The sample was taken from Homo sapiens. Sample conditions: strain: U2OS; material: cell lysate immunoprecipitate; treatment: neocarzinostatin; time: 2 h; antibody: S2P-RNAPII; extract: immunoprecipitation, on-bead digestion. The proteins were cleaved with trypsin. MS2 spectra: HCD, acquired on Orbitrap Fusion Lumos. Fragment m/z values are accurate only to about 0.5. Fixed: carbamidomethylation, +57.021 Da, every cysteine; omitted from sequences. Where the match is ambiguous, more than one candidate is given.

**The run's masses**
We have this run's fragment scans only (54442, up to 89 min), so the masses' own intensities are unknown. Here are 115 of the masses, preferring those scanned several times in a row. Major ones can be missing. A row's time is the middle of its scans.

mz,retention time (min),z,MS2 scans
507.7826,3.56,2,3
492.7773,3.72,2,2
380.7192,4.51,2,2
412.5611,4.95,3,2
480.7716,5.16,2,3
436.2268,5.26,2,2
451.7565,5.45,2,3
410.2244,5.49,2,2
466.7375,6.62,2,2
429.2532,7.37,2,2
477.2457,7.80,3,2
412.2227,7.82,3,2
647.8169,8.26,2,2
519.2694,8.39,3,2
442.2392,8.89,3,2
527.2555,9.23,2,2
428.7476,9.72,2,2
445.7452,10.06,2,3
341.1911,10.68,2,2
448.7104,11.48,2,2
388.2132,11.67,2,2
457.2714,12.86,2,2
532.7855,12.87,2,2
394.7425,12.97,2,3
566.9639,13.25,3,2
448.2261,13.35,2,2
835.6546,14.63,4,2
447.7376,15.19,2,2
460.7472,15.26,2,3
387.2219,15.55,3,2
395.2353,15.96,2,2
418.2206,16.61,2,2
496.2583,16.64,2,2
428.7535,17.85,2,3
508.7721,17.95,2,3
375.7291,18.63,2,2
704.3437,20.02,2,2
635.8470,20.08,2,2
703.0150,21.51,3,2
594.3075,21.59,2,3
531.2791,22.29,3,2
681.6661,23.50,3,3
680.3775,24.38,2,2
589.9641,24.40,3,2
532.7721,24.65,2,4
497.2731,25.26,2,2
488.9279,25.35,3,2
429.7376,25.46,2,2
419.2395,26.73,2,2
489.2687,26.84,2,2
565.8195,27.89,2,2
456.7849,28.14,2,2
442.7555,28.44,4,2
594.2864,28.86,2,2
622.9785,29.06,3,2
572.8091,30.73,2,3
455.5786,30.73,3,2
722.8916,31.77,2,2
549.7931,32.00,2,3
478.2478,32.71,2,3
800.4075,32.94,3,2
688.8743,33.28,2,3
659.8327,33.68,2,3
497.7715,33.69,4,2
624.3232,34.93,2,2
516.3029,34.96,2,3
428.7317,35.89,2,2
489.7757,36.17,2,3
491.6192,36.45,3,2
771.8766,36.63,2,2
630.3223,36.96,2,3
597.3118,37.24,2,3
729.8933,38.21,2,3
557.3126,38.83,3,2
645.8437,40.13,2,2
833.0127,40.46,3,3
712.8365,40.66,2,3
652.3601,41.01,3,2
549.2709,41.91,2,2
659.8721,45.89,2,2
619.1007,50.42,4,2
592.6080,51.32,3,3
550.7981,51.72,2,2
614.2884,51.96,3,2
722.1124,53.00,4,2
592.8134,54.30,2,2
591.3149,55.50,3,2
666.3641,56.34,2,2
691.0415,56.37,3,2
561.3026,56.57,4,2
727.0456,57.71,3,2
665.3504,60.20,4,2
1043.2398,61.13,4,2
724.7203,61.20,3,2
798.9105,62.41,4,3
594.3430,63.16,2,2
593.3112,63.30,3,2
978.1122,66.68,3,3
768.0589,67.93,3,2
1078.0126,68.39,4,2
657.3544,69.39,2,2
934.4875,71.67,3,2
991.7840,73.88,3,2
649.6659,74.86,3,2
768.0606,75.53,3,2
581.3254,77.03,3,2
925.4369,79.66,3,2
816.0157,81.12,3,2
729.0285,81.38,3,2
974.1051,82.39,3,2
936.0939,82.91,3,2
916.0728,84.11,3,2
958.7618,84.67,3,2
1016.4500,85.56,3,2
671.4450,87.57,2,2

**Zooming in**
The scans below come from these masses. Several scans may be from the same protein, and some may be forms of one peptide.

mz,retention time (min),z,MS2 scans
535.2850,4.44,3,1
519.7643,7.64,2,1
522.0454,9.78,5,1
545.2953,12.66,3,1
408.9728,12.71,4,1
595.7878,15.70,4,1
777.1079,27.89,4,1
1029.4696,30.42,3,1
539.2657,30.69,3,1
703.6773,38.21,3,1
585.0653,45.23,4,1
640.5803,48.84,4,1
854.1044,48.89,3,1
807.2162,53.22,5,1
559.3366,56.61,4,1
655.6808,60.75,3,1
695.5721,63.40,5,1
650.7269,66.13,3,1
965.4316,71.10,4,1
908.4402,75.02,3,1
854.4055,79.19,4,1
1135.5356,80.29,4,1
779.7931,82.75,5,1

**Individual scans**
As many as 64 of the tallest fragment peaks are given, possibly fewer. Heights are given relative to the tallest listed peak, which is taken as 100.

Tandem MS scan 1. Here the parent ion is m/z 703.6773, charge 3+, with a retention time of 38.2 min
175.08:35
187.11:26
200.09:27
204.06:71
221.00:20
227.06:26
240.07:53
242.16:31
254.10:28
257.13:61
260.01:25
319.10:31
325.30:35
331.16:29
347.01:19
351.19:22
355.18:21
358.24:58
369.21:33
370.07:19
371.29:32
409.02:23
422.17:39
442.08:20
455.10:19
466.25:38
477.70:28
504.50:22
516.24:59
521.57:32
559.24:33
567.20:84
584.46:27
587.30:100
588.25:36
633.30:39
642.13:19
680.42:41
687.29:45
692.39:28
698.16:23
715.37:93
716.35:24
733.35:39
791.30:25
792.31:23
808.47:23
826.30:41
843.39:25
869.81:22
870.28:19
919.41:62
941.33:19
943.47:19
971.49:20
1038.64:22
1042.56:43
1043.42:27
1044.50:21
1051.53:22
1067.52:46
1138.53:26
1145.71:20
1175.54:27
ID: RPDFAQQQAMQQLTFDGK (firm, 99%)
From: pre-mRNA 3' end processing protein WDR33 (WDR33, Q9C0J8)
Annotated peaks: 187.11 y2-NH3+; 204.06 y2+; 254.10 b2+; 319.10 y3+; 351.19 b3-H2O+; 358.24 b6++; 369.21 b3+; 422.17 b7++; 466.25 y4+; 516.24 b4+; 521.57 b9++; 567.20 y5+; 587.30 b5+ or b10++; 680.42 y6+; 715.37 b6+ or b12++; 808.47 y7+; 843.39 b7+; 943.47 a8+; 971.49 b8+; 1042.56 b9+; 1043.42 b9+ 13C; 1067.52 y9+; 1138.53 y10+

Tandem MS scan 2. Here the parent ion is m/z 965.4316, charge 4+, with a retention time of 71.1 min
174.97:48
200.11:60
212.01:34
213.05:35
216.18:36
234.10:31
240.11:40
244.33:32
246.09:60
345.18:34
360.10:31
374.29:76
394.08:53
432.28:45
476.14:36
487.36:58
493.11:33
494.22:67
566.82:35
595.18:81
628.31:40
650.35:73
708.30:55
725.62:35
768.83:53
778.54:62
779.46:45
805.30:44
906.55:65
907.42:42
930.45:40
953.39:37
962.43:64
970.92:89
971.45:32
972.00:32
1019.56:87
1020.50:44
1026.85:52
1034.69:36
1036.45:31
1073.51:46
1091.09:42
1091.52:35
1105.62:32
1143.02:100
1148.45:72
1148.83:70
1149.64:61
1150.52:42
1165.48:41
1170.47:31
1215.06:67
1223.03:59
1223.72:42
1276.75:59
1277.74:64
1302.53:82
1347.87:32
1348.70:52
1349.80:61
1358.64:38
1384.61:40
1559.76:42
ID: SKDYDVYSDNDICSQESEDNFAKELQQYIQAR (firm, 99%)
From: Zinc finger CCCH domain-containing protein 8 (ZC3H8, Q8N5P1)
Annotated peaks: 216.18 b2+; 244.33 y4++; 246.09 y2+; 374.29 y3+; 487.36 y4+; 494.22 b4+; 650.35 y5+; 708.30 b6+; 778.54 y6+; 906.55 y7+; 907.42 y7+ 13C; 970.92 y16++; 1019.56 y8+; 1020.50 y8+ 13C; 1073.51 b9+; 1143.02 y19++; 1223.03 y20++; 1276.75 y10+; 1302.53 b11+; 1347.87 y11+

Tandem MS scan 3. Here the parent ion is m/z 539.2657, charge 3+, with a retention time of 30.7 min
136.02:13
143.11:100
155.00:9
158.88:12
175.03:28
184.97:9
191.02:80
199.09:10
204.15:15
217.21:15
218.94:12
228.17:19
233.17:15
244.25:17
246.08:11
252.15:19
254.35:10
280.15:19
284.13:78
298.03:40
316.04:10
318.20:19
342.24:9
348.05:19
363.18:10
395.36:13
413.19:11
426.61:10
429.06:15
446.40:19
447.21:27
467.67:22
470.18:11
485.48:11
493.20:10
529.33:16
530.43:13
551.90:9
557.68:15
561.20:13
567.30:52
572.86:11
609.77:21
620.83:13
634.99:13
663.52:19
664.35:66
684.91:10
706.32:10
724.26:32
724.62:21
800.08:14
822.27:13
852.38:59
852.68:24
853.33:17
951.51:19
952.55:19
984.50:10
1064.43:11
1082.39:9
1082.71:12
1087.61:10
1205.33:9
ID: SMESVMVKYDATVR (firm, 99%)
From: DNA-directed RNA polymerase II subunit RPB1 (POLR2A, P24928)
Annotated peaks: 136.02 immonium Y; 175.03 y1+; 191.02 a2+; 218.94 b2+; 348.05 b3+; 426.61 y7++; 447.21 b8++; 561.20 y5+; 634.99 y11++; 706.32 y6-H2O+; 724.26 y6+; 852.38 y7+; 951.51 y8+; 1082.71 y9+

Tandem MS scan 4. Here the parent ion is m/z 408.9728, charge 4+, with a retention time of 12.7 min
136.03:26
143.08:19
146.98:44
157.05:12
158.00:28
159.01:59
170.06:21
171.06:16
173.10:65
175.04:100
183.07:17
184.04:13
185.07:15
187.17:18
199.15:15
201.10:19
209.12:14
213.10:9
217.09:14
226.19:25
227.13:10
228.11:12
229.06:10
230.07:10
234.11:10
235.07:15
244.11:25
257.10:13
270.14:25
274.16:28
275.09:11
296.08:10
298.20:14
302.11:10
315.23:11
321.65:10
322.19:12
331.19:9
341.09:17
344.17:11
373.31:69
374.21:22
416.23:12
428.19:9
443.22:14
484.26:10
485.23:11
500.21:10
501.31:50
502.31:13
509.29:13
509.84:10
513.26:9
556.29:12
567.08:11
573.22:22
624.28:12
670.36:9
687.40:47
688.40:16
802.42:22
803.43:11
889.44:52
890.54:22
ID: VSSINDKSDWKVVR (firm, 99%)
From: Unconventional myosin-Ic (MYO1C, O00159)
Annotated peaks: 157.05 y1-H2O+; 159.01 immonium W; 175.04 y1+; 187.17 b2+ or y3++; 257.10 y2-NH3+ or b3-NH3+; 274.16 y2+ or b3+; 373.31 y3+; 374.21 y3+ 13C; 416.23 b8++ or y10+++; 484.26 b5-NH3+ or y4-NH3+; 501.31 y4+; 502.31 y4+ 13C; 509.29 y8++; 567.08 y9++ or b10++; 624.28 y10++; 670.36 y5-NH3+; 687.40 y5+; 688.40 y5+ 13C; 802.42 y6+; 803.43 y6+ 13C; 889.44 y7+; 890.54 y7+ 13C

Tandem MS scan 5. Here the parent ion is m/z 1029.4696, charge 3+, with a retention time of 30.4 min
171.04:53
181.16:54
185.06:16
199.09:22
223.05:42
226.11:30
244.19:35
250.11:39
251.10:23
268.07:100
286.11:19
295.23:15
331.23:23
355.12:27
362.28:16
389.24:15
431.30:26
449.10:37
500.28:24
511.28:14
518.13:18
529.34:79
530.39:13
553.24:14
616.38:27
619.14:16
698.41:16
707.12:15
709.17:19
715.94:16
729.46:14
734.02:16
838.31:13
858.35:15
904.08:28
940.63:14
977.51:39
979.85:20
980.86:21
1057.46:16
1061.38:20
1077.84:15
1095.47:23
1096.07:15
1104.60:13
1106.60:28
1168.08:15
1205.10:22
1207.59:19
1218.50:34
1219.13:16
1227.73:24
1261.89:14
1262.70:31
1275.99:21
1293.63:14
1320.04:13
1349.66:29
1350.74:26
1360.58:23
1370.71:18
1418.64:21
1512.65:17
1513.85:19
ID: YSPTSPTYSPTS(+79.97)PKYSPTSPTYSPTSPK (fair, 75%); else YSPTSPTYS(+79.97)PTSPKYSPTSPTYSPTSPK (speculative, 15%)
From: DNA-directed RNA polymerase II subunit RPB1 (POLR2A, P24928)
Annotated peaks (best match): 223.05 a2+; 226.11 y2-H2O+; 244.19 y2+; 331.23 y3+; 431.30 b4-H2O+; 449.10 b4+; 511.28 y5-H2O+; 529.34 y5+; 530.39 y5+ 13C; 616.38 y6+; 904.08 b16-H2O++ or y17-H3PO4++; 977.51 y9+; 1168.08 y21-H2O++; 1262.70 y12+; 1275.99 y23++; 1349.66 y13+; 1350.74 y13+ 13C; 1418.64 y26++ or a13+; 1512.65 y14+; 1513.85 y14+ 13C

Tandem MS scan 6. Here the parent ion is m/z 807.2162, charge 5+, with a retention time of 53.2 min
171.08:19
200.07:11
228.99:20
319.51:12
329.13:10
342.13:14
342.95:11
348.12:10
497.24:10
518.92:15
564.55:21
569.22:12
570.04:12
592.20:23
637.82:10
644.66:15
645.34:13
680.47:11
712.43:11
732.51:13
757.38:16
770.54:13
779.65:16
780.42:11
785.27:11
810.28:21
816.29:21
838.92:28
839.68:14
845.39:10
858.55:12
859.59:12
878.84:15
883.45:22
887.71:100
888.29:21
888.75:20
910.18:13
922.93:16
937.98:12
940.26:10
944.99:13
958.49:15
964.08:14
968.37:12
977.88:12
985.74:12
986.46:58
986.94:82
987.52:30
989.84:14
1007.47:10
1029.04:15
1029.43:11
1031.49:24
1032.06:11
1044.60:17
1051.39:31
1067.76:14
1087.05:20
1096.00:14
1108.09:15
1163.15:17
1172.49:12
ID: AKQDVIEVIEKAHNNELEPTPGNTLRQTFENQVNR (good, 90%)
From: DNA-directed RNA polymerase II subunit RPB1 (POLR2A, P24928)
Annotated peaks: 200.07 b2+; 883.45 b8+; 887.71 y15++; 910.18 b16++; 937.98 y16++; 986.94 y17++; 1007.47 y8+; 1031.49 b18++; 1051.39 y18++

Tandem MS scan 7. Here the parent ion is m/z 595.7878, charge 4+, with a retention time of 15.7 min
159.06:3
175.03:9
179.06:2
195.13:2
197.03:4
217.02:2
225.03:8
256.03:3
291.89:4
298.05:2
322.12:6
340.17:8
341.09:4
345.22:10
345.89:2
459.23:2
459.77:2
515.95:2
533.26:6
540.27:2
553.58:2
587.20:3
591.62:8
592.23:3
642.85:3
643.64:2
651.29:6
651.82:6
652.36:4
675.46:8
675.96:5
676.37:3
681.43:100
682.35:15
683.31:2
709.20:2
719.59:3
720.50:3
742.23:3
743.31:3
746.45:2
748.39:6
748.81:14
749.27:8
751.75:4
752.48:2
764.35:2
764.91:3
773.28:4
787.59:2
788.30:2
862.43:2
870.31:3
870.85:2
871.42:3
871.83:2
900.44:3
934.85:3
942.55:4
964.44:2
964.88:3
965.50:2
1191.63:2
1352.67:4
ID: HSDPWGRQDQQQLDRPFNR (firm, 98%)
From: PHD finger protein 3 (PHF3, Q92576)
Annotated peaks: 159.06 immonium W; 175.03 y1+; 197.03 a2+; 225.03 b2+; 322.12 b3-H2O+; 340.17 b3+; 345.22 y5++; 533.26 y4+; 540.27 b9++; 587.20 y9++; 651.29 y10++; 681.43 y16+++; 748.81 y18+++; 900.44 y7-NH3+; 964.44 b8+

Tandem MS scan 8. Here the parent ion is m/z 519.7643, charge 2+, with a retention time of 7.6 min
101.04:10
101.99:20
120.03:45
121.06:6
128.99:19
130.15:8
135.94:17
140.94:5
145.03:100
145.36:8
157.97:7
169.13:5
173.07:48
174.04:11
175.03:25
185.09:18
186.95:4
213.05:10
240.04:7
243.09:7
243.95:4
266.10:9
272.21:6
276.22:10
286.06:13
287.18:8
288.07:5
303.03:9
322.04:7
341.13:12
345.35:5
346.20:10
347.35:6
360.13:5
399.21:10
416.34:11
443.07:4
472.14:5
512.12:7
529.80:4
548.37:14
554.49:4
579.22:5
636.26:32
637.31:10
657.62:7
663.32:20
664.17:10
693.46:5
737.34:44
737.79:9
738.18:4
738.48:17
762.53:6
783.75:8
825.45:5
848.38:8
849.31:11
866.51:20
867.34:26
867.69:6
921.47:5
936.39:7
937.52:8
ID: TAETGYIQR (firm, 99%)
From: DNA-directed RNA polymerase II subunit RPB1 (POLR2A, P24928)
Annotated peaks: 135.94 immonium Y; 145.03 a2+; 157.97 y1-NH3+; 173.07 b2+; 175.03 y1+; 286.06 y2-NH3+; 303.03 y2+; 399.21 y3-NH3+; 416.34 y3+; 579.22 y4+; 636.26 y5+; 637.31 y5+ 13C; 737.34 y6+; 848.38 y7-H2O+; 849.31 y7-NH3+; 866.51 y7+; 937.52 y8+

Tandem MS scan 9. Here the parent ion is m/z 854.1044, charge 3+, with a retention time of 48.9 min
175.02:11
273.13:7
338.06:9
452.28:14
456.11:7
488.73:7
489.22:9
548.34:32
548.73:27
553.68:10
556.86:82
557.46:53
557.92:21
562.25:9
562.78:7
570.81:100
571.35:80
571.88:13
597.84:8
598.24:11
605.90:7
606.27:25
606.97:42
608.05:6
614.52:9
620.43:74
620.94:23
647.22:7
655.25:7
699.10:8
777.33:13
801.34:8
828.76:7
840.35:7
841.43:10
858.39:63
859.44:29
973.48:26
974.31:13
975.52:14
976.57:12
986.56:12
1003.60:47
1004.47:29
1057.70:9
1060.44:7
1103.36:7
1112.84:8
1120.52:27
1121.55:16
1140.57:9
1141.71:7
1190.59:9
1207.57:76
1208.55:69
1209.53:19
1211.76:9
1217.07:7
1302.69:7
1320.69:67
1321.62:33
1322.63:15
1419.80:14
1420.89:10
ID: KALERELYHVISFDGSYVNYR as its M+1 isotope (firm, 99%)
From: DNA-directed RNA polymerase II subunit RPB1 (POLR2A, P24928)
Annotated peaks: 175.02 y1+; 452.28 y3+; 570.81 b9++; 620.43 b10++; 801.34 y6+; 841.43 y7-NH3+; 858.39 y7+; 859.44 y7+ 13C; 973.48 y8+; 974.31 y8+ 13C; 986.56 b8-NH3+; 1003.60 b8+; 1004.47 b8+ 13C; 1120.52 y9+; 1121.55 y9+ 13C; 1140.57 b9+; 1141.71 b9+ 13C; 1190.59 y10-NH3+; 1207.57 y10+; 1208.55 y10+ 13C; 1302.69 y11-H2O+; 1320.69 y11+; 1321.62 y11+ 13C; 1419.80 y12+; 1420.89 y12+ 13C

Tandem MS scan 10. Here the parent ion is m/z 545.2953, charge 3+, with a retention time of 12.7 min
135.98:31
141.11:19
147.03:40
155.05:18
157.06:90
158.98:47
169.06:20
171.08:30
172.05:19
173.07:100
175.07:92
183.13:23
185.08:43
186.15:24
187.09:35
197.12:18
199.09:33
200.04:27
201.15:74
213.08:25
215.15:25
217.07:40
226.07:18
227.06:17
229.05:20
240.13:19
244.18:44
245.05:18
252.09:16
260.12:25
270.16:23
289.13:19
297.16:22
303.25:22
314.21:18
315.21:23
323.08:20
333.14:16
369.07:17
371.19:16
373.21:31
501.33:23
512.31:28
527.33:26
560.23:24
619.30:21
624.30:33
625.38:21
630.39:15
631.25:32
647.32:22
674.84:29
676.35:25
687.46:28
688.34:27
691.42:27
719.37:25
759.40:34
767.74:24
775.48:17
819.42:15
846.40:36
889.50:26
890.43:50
ID: VSSINDKSDWKVVR as its M+1 isotope (firm, 98%)
From: Unconventional myosin-Ic (MYO1C, O00159)
Annotated peaks: 157.06 y1-H2O+; 158.98 immonium W; 169.06 b2-H2O+; 175.07 y1+; 187.09 b2+; 373.21 y3+; 501.33 y4+ or b5+; 624.30 y10++; 631.25 b11++; 687.46 y5+; 767.74 y13++; 889.50 y7+

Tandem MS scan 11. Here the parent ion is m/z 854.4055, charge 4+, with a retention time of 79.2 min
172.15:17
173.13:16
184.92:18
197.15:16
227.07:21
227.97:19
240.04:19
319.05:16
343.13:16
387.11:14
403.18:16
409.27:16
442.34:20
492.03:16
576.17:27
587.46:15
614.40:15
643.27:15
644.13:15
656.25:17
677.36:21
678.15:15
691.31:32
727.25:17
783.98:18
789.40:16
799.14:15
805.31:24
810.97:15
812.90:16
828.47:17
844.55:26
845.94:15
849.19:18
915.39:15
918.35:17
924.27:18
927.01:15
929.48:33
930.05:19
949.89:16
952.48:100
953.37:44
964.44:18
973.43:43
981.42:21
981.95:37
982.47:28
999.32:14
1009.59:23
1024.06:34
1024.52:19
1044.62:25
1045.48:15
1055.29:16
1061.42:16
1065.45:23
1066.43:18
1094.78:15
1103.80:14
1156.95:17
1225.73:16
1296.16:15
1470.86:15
ID: KLTMEQIAEKINAGFGDDLNCIFNDDNAEK as its M+1 isotope (good, 90%)
From: DNA-directed RNA polymerase II subunit RPB1 (POLR2A, P24928)
Annotated peaks: 172.15 b3++; 343.13 b3+; 403.18 y7++; 576.17 y5+; 691.31 y6+; 783.98 b21+++; 805.31 y7+; 844.55 b7+; 924.27 b17++; 952.48 y8+; 953.37 y8+ 13C; 981.95 b18++; 1044.62 b9+; 1045.48 b9+ 13C; 1065.45 y9+; 1066.43 y9+ 13C; 1225.73 y10+; 1296.16 b23-H2O++; 1470.86 b13+ or y26++

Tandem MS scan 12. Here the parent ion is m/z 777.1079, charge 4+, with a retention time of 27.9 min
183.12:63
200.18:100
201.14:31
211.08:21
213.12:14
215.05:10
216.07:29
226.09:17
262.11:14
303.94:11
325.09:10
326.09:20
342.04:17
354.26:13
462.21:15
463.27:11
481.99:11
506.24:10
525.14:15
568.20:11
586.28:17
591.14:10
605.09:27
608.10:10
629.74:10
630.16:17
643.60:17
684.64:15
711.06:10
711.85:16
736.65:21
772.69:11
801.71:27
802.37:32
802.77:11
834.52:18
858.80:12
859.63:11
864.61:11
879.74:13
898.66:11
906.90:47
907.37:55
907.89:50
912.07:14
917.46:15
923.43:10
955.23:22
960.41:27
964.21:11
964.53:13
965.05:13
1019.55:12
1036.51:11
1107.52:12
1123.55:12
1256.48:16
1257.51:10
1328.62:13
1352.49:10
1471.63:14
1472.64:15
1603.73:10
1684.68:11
ID: NLKETMCSSKNPIMSQCFDRSELSDK (firm, 99%)
From: Unconventional myosin-Ic (MYO1C, O00159)
Annotated peaks: 200.18 a2+; 211.08 b2-NH3+; 262.11 y2+; 462.21 y4+; 568.20 b5-H2O+; 586.28 b5+; 591.14 y5+; 605.09 y15+++; 772.69 p-H2O++++; 801.71 y13++; 834.52 y7+; 858.80 y14++; 907.37 y15++; 960.41 y24+++; 964.21 y16++ or b8+; 1256.48 y10+; 1257.51 y10+ 13C; 1471.63 y12+; 1472.64 y12+ 13C

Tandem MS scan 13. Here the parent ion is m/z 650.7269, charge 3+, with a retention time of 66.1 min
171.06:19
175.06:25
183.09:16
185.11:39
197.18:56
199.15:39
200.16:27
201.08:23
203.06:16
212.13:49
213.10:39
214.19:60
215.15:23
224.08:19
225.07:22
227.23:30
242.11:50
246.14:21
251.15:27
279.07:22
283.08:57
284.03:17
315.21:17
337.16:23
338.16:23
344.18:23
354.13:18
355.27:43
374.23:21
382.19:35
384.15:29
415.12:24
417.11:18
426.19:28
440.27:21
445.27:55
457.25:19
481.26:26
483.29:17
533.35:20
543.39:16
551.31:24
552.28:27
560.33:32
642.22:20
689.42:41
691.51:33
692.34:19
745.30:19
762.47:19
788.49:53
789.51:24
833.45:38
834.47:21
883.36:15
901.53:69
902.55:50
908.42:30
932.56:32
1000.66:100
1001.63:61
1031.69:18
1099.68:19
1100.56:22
ID: QLLLTPNAVVIVEDAKVK (firm, 99%)
From: Unconventional myosin-Ic (MYO1C, O00159)
Annotated peaks: 214.19 a2+; 224.08 b2-H2O+; 242.11 b2+; 246.14 y2+; 337.16 b3-H2O+; 355.27 b3+; 374.23 y3+; 445.27 y4+; 551.31 b5-H2O+; 560.33 y5+; 689.42 y6+; 691.51 y13++; 762.47 b7-H2O+; 788.49 y7+; 789.51 y7+ 13C; 833.45 b8-H2O+; 901.53 y8+; 1000.66 y9+; 1001.63 y9+ 13C; 1099.68 y10+

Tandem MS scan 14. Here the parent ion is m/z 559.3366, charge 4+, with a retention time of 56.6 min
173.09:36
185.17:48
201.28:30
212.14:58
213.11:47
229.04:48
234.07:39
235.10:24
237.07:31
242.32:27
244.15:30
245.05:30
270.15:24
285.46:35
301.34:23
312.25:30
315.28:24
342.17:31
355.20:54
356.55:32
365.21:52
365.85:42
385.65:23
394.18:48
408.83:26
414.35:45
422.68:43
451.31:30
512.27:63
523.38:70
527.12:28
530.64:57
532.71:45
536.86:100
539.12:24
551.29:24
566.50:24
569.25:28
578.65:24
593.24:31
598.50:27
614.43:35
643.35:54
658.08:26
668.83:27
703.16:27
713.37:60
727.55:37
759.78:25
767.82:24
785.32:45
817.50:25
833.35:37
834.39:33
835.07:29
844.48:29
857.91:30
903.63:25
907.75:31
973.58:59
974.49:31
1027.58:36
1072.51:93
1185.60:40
Compared with scan 13, this peptide measures about 284.16 Da heavier. Recurring here: scan 13's b2+ and b3+. Shifted by that mass: scan 13's y5+ to 844.48 (y7+ here), y6+ to 973.58 (y8+ here), y7+ to 1072.51 (y9+ here), y8+ to 1185.60 (y10+ here).
ID: QLLLTPNAVVIVEDAKVKQR (firm, 99%)
From: Unconventional myosin-Ic (MYO1C, O00159)
Annotated peaks: 242.32 b2+; 355.20 b3+; 512.27 y4-H2O+; 551.29 b5-H2O+; 569.25 b5+; 593.24 y10++; 643.35 y11++; 703.16 y19+++; 785.32 y14++; 844.48 y7+; 973.58 y8+; 974.49 y8+ 13C; 1072.51 y9+; 1185.60 y10+

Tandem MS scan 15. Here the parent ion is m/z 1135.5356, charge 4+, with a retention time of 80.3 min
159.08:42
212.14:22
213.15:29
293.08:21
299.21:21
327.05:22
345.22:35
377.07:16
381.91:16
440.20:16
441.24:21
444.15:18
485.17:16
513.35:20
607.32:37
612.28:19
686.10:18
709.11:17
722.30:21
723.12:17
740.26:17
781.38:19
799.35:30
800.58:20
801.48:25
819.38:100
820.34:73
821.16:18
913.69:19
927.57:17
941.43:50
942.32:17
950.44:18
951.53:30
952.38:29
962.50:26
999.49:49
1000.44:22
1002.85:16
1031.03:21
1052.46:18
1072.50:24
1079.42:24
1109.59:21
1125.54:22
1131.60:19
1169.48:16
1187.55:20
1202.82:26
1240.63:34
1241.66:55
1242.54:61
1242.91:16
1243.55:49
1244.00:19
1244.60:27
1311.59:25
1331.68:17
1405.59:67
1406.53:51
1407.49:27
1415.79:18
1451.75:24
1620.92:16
ID: KVTANTAIYYDPNPQSTVVAEDQEWVNVYYEMPDFDVAR as its M+1 isotope (good, 90%)
From: DNA-directed RNA polymerase II subunit RPB1 (POLR2A, P24928)
Annotated peaks: 159.08 immonium W; 345.22 y3+; 607.32 y5+; 722.30 y6+; 781.38 b8-H2O+; 799.35 b8+; 819.38 y7+; 950.44 y8+; 962.50 b9+; 1079.42 y9+; 1125.54 b10+; 1202.82 y19++; 1240.63 b11+; 1242.54 y10+; 1405.59 y11+; 1406.53 y11+ 13C; 1451.75 b13+ or b26-H2O++

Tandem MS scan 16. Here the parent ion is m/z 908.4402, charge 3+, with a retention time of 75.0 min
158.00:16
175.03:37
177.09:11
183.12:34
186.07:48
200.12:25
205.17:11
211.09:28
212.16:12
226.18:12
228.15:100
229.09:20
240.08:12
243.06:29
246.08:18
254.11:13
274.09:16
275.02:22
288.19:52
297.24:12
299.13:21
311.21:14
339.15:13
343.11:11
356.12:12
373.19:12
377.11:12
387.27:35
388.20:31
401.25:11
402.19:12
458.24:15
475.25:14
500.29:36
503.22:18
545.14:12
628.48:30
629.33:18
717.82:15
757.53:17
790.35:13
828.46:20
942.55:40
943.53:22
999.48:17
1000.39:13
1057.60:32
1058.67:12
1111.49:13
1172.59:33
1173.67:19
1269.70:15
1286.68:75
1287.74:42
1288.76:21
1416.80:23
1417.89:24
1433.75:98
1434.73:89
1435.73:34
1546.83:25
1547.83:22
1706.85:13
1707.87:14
ID: INAGFGDDLNCIFNDDNAEKLVLR (firm, 99%)
From: DNA-directed RNA polymerase II subunit RPB1 (POLR2A, P24928)
Annotated peaks: 158.00 y1-NH3+; 175.03 y1+; 200.12 a2+; 211.09 b2-NH3+; 228.15 b2+; 288.19 y2+; 299.13 b3+; 339.15 b4-NH3+; 356.12 b4+; 387.27 y3+; 475.25 a5+; 500.29 y4+; 503.22 b5+; 628.48 y5+; 717.82 y12++; 757.53 y6+; 790.35 b8+; 828.46 y7+; 942.55 y8+; 943.53 y8+ 13C; 999.48 b10-H2O+; 1000.39 b10-H2O+ 13C; 1057.60 y9+; 1058.67 y9+ 13C; 1111.49 y19++; 1172.59 y10+; 1173.67 y10+ 13C; 1269.70 y11-NH3+; 1286.68 y11+; 1287.74 y11+ 13C; 1433.75 y12+; 1434.73 y12+ 13C; 1546.83 y13+; 1547.83 y13+ 13C; 1706.85 y14+; 1707.87 y14+ 13C

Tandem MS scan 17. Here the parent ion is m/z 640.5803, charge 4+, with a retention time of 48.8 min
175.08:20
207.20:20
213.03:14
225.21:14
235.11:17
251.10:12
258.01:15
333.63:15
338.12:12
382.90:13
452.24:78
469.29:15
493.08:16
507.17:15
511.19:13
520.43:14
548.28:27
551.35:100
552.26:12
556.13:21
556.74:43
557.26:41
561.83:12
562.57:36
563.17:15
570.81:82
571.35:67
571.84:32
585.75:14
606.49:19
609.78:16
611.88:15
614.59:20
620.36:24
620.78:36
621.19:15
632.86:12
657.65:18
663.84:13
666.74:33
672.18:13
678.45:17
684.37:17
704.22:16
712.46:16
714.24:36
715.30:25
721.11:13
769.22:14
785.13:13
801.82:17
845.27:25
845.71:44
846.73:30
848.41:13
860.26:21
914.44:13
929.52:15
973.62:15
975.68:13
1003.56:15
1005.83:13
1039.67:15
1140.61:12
ID: KALERELYHVISFDGSYVNYR (firm, 99%)
From: DNA-directed RNA polymerase II subunit RPB1 (POLR2A, P24928)
Annotated peaks: 175.08 y1+; 338.12 y2+; 452.24 y3+; 551.35 y4+; 552.26 y4+ 13C; 570.81 b9++; 620.78 b10++; 714.24 y5+; 785.13 b13-H2O++; 860.26 y14++; 973.62 y8+; 1003.56 b8+; 1140.61 b9+

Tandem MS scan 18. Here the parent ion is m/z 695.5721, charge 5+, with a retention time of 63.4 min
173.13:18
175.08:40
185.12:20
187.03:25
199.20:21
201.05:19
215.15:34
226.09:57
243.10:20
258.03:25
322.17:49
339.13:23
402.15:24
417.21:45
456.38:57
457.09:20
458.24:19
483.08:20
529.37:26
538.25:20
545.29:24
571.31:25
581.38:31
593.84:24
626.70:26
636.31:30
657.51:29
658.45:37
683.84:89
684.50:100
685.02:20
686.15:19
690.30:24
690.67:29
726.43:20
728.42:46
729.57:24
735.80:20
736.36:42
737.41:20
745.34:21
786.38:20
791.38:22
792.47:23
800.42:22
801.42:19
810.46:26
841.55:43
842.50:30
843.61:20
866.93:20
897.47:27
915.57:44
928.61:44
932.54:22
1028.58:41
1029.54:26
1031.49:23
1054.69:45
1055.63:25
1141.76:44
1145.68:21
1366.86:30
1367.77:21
ID: KKTQAEIEQEMATLQYTNPQLLEQLKIER (firm, 99%)
From: pre-mRNA 3' end processing protein WDR33 (WDR33, Q9C0J8)
Annotated peaks: 175.08 y1+; 417.21 y3+; 545.29 y4+; 658.45 y5+; 683.84 y11++; 786.38 y6+; 792.47 b14-H2O++; 915.57 y7+; 928.61 b8+; 1028.58 y8+; 1029.54 y8+ 13C; 1054.69 b18++; 1141.76 y9+; 1366.86 y11+; 1367.77 y11+ 13C

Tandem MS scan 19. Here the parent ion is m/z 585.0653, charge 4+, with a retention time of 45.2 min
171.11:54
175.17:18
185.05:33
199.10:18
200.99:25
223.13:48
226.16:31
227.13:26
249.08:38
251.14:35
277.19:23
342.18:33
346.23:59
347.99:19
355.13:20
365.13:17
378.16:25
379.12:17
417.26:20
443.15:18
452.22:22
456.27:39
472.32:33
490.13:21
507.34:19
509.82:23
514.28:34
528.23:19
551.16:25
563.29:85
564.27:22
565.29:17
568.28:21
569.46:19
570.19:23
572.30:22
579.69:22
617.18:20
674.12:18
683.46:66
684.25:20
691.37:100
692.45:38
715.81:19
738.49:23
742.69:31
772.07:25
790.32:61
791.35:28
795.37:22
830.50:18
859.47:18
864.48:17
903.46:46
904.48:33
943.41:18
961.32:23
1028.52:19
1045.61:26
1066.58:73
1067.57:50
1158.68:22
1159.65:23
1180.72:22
ID: LGLERNPQSYLYLVKGQCAK (firm, 99%)
From: Unconventional myosin-Ic (MYO1C, O00159)
Annotated peaks: 171.11 b2+; 342.18 b6++; 346.23 y6++; 378.16 y3+; 452.22 y8++; 563.29 y5+; 564.27 y5+ 13C; 579.69 b10++; 683.46 b6+; 691.37 y6+; 692.45 y6+ 13C; 715.81 y12++; 790.32 y7+; 791.35 y7+ 13C; 903.46 y8+; 904.48 y8+ 13C; 1066.58 y9+; 1067.57 y9+ 13C; 1158.68 b10+

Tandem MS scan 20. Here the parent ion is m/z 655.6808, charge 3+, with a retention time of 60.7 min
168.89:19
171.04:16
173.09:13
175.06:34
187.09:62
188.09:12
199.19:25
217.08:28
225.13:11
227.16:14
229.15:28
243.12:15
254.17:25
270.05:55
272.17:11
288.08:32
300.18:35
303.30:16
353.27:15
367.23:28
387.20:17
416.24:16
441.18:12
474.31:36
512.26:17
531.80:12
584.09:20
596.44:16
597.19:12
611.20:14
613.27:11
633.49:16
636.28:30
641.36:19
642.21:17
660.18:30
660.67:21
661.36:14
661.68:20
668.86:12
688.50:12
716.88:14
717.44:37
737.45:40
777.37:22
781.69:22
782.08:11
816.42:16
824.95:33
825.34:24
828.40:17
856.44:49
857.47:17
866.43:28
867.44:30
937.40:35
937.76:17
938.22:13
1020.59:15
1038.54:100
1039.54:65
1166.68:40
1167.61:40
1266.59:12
Compared with scan 8, this peptide measures about 926.51 Da heavier. The peaks in common include that scan's y1+, y2+, y3+, y5+, y6+, y7+ and y8+.
ID: EGLIDTAVKTAETGYIQR (firm, 99%)
From: DNA-directed RNA polymerase II subunit RPB1 (POLR2A, P24928)
Annotated peaks: 175.06 y1+; 187.09 b2+; 272.17 a3+; 300.18 b3+; 303.30 y2+; 416.24 y3+; 584.09 y10++; 633.49 y11++; 636.28 y5+; 668.86 y12++; 737.45 y6+; 777.37 y14++; 866.43 y7+; 937.40 y8+; 1038.54 y9+; 1039.54 y9+ 13C; 1166.68 y10+

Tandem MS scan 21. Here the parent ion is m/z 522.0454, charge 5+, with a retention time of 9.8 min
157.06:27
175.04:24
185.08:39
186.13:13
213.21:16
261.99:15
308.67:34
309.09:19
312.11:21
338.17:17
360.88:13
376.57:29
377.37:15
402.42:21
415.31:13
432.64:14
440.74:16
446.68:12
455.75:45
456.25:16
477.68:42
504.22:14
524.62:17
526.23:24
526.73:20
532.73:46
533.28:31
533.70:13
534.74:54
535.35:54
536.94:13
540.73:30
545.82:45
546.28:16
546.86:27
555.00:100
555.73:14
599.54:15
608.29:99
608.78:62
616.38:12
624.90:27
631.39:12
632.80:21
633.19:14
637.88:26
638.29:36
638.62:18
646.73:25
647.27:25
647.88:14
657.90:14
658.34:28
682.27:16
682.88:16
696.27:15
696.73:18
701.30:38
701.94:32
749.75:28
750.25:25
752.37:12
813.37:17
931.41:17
ID: ERERDHSPTPSVFNSDEERYR (firm, 99%)
From: Pre-mRNA 3'-end-processing factor FIP1 (FIP1L1, Q6UN15)
Annotated peaks: 175.04 y1+; 338.17 y2+; 415.31 b3+; 455.75 b7++; 477.68 y7++; 504.22 b8++; 534.74 y8++; 555.00 b9++; 608.29 y9++; 646.73 b11++; 657.90 y10++; 696.73 b12++; 701.30 y11++; 749.75 y12++; 752.37 y5+

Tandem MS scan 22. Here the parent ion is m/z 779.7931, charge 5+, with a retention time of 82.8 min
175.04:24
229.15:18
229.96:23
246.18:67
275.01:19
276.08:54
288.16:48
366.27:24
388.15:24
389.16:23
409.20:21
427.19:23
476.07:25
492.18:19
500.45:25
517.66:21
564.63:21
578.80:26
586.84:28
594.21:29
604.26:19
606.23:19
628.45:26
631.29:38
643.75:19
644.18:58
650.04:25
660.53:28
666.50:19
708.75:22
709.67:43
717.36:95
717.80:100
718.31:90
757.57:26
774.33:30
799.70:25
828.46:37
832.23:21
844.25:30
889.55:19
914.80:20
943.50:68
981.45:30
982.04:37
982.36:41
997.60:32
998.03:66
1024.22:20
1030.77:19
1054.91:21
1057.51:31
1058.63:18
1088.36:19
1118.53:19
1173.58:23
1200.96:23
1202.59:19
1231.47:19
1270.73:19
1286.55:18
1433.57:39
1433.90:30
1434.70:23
Compared with scan 16, the neutral mass is about 1171.63 Da heavier. Recurring here: that scan's y4+, y5+, y6+, y7+, y9+, y11+, y12+ and y12++.
ID: KLTMEQIAEKINAGFGDDLNCIFNDDNAEKLVLR (good, 90%)
From: DNA-directed RNA polymerase II subunit RPB1 (POLR2A, P24928)
Annotated peaks: 175.04 y1+; 288.16 y2+; 366.27 b6++; 500.45 y4+; 586.84 b10++ or y10++; 628.45 y5+; 643.75 y11++ or b11++; 717.36 y12++; 757.57 y6+; 828.46 y7+; 844.25 b7+; 981.45 b18++; 1057.51 y9+; 1058.63 y9+ 13C; 1231.47 b22++; 1286.55 y11+; 1433.57 y12+

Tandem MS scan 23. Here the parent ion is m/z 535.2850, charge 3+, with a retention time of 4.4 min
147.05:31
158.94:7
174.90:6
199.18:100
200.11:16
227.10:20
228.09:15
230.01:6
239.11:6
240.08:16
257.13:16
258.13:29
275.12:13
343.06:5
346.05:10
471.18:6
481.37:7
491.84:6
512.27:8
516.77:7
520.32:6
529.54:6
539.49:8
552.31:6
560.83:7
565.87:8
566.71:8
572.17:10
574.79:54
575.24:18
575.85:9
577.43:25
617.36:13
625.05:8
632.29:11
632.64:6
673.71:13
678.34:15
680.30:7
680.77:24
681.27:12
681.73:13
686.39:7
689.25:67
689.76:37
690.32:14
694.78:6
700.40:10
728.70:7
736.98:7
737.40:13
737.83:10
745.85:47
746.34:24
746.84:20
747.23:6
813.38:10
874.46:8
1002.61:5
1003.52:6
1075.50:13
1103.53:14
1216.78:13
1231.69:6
ID: ILNDARDKTGSSAQK (firm, 99%)
From: DNA-directed RNA polymerase II subunit RPB1 (POLR2A, P24928)
Annotated peaks: 147.05 y1+; 199.18 a2+; 227.10 b2+; 257.13 y2-H2O+; 258.13 y2-NH3+; 275.12 y2+; 346.05 y3+; 520.32 y5+; 539.49 y10++; 565.87 y11-H2O++; 574.79 y11++; 577.43 b11-H2O++ or y6+; 632.29 y12++; 678.34 y7+; 680.30 y13-H2O++; 689.25 y13++; 736.98 y14-H2O++; 745.85 y14++

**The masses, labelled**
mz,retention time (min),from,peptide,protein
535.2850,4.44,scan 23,ILNDARDKTGSSAQK,POLR2A
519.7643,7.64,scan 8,TAETGYIQR,POLR2A
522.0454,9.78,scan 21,ERERDHSPTPSVFNSDEERYR,FIP1L1
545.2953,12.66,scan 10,VSSINDKSDWKVVR as its M+1 isotope,MYO1C
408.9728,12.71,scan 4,VSSINDKSDWKVVR,MYO1C
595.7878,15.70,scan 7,HSDPWGRQDQQQLDRPFNR,PHF3
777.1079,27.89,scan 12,NLKETMCSSKNPIMSQCFDRSELSDK,MYO1C
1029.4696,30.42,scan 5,YSPTSPTYSPTS(+79.97)PKYSPTSPTYSPTSPK (site uncertain),POLR2A
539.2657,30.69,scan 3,SMESVMVKYDATVR,POLR2A
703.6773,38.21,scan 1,RPDFAQQQAMQQLTFDGK,WDR33
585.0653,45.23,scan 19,LGLERNPQSYLYLVKGQCAK,MYO1C
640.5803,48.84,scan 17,KALERELYHVISFDGSYVNYR,POLR2A
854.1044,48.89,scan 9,KALERELYHVISFDGSYVNYR as its M+1 isotope,POLR2A
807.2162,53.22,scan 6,AKQDVIEVIEKAHNNELEPTPGNTLRQTFENQVNR,POLR2A
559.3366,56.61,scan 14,QLLLTPNAVVIVEDAKVKQR,MYO1C
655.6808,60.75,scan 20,EGLIDTAVKTAETGYIQR,POLR2A
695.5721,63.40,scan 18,KKTQAEIEQEMATLQYTNPQLLEQLKIER,WDR33
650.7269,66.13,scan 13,QLLLTPNAVVIVEDAKVK,MYO1C
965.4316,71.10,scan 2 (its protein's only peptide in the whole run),SKDYDVYSDNDICSQESEDNFAKELQQYIQAR,ZC3H8 (rests on one peptide)
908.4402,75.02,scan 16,INAGFGDDLNCIFNDDNAEKLVLR,POLR2A
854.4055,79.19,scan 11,KLTMEQIAEKINAGFGDDLNCIFNDDNAEK as its M+1 isotope,POLR2A
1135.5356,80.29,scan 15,KVTANTAIYYDPNPQSTVVAEDQEWVNVYYEMPDFDVAR as its M+1 isotope,POLR2A
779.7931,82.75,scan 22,KLTMEQIAEKINAGFGDDLNCIFNDDNAEKLVLR,POLR2A

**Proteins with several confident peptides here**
- Scans 1 and 18: 2 peptides of pre-mRNA 3' end processing protein WDR33 (WDR33, Q9C0J8). These scans cover residues 29-46 and 535-563 of its 1336 residues.
- Scans 3, 5, 6, 8, 9, 11, 15, 16, 17, 20, 22 and 23: 11 peptides of DNA-directed RNA polymerase II subunit RPB1 (POLR2A, P24928). These scans cover residues 709-758, 845-862, 867-880, 1168-1206, 1225-1258, 1376-1396 and 1909-1936 of its 1970 residues.
- Scans 4, 10, 12, 13, 14 and 19: 5 peptides of Unconventional myosin-Ic (MYO1C, O00159). These scans cover residues 255-288, 569-594 and 939-958 of its 1063 residues.